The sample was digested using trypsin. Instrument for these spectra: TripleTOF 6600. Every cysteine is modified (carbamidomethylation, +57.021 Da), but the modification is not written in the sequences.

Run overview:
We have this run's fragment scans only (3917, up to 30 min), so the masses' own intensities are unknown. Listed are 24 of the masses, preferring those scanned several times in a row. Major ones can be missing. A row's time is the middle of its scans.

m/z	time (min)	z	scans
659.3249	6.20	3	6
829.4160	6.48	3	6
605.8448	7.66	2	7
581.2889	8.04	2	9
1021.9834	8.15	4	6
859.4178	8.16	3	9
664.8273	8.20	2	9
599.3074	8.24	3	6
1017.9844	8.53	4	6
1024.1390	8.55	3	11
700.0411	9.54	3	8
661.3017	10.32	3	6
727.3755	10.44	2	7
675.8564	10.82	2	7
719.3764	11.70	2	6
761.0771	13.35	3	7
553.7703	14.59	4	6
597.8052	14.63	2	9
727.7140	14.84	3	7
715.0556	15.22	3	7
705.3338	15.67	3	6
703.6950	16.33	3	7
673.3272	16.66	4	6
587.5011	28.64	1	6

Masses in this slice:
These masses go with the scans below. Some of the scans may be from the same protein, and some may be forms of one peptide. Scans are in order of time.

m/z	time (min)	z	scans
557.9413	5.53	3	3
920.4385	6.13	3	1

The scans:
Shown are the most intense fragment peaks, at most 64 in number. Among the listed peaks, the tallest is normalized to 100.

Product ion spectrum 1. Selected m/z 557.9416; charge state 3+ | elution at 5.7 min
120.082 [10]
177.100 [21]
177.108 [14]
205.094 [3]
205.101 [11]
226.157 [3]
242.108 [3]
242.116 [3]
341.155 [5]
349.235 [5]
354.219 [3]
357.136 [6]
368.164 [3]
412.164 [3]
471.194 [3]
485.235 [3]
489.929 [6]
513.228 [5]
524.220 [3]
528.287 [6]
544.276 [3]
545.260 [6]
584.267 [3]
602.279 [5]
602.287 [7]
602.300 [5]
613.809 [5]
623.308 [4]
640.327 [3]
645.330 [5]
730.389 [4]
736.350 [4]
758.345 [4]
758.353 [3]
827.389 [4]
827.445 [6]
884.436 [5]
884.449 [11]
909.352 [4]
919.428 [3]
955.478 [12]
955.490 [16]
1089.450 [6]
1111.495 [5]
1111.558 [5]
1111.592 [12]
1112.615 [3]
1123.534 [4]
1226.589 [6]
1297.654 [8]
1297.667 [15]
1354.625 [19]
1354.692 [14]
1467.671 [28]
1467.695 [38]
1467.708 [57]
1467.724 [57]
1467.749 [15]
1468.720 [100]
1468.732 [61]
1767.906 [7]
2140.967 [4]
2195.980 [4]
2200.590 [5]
Ion assignments: y16+i at 1468.720 | y16+i at 1468.732 | y16 at 1467.724 | a2 at 177.100 | y10 at 955.490 | y15 at 1354.692 | y12 at 1111.592 | y9 at 884.449 | F immonium at 120.082 | y14 at 1297.654 | y6 at 602.287 | y8 at 827.445 | y5 at 545.260 | y13 at 1226.589 | y13²⁺ at 613.809 | internal-P[Oxidation]GADGV at 513.228 | y7 at 730.389 | y14-H2O²⁺ at 640.327 | y6-H2O at 584.267 | b2 at 205.094
Best match: GFP[Oxidation]GADGVAGPKGP[Oxidation]AGER
Assignment confidence: likely

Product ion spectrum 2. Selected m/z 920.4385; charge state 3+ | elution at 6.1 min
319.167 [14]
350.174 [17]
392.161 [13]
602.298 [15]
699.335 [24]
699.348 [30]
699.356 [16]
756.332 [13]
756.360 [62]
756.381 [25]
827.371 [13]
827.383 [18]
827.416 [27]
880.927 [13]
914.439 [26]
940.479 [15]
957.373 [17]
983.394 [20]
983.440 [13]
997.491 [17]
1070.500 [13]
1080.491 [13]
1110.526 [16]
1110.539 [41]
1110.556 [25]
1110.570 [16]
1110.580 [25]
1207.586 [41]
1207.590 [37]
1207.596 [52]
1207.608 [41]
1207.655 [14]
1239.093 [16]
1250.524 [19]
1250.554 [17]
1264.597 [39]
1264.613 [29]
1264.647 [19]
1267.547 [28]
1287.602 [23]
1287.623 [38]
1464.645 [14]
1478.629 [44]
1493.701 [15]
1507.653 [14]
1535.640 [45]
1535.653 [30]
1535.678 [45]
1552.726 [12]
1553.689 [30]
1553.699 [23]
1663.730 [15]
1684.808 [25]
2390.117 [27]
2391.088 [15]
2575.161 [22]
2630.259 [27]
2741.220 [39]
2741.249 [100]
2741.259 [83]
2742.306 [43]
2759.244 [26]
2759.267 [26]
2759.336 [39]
Ion assignments: y8 at 756.360 | b16-NH3 at 1478.629 | y13 at 1207.608 | b28²⁺ at 1264.597 | b17-NH3 at 1535.653 | y7 at 699.348 | y14 at 1264.613 | b14 at 1267.547 | y26 at 2390.117 | y9 at 827.416 | p-H2O³⁺ at 914.439 | p at 2759.267 | y12 at 1110.556 | y28²⁺ at 1287.602 | y7²⁺ at 350.174 | b14-NH3 at 1250.554 | y11 at 997.491 | y27²⁺ at 1239.093 | y6 at 602.298 | y10 at 940.479 | y3 at 319.167 | b12-NH3 at 1080.491 | b24-H2O²⁺ at 1070.500
Best match: QGPSGASGERGP[Oxidation]P[Oxidation]GPMGPP[Oxidation]GLAGPPGESGR
Assignment confidence: toss-up
Other candidates: QGPSGASGERGPP[Oxidation]GP[Oxidation]MGPP[Oxidation]GLAGPPGESGR, long shot; QGP[Oxidation]SGASGERGPP[Oxidation]GPMGPP[Oxidation]GLAGPPGESGR, long shot

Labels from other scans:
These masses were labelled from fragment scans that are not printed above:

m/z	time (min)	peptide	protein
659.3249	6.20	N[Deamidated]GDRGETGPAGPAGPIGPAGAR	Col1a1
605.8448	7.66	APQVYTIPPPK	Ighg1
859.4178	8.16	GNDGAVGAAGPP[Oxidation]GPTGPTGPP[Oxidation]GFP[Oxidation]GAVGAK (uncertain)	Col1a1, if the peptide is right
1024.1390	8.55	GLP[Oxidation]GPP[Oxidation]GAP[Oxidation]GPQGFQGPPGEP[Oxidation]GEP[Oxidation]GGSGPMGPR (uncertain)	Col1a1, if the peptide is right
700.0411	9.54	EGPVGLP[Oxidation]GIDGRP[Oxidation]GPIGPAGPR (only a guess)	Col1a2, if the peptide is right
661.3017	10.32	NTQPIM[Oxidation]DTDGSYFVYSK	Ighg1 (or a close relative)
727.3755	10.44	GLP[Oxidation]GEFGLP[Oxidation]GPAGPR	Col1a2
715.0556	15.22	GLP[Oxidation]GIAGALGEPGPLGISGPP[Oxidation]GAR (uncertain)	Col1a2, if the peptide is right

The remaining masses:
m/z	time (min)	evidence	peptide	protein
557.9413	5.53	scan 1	GFP[Oxidation]GADGVAGPKGP[Oxidation]AGER (uncertain)	-
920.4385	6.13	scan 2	QGPSGASGERGP[Oxidation]P[Oxidation]GPMGPP[Oxidation]GLAGPPGESGR (only a guess)	-
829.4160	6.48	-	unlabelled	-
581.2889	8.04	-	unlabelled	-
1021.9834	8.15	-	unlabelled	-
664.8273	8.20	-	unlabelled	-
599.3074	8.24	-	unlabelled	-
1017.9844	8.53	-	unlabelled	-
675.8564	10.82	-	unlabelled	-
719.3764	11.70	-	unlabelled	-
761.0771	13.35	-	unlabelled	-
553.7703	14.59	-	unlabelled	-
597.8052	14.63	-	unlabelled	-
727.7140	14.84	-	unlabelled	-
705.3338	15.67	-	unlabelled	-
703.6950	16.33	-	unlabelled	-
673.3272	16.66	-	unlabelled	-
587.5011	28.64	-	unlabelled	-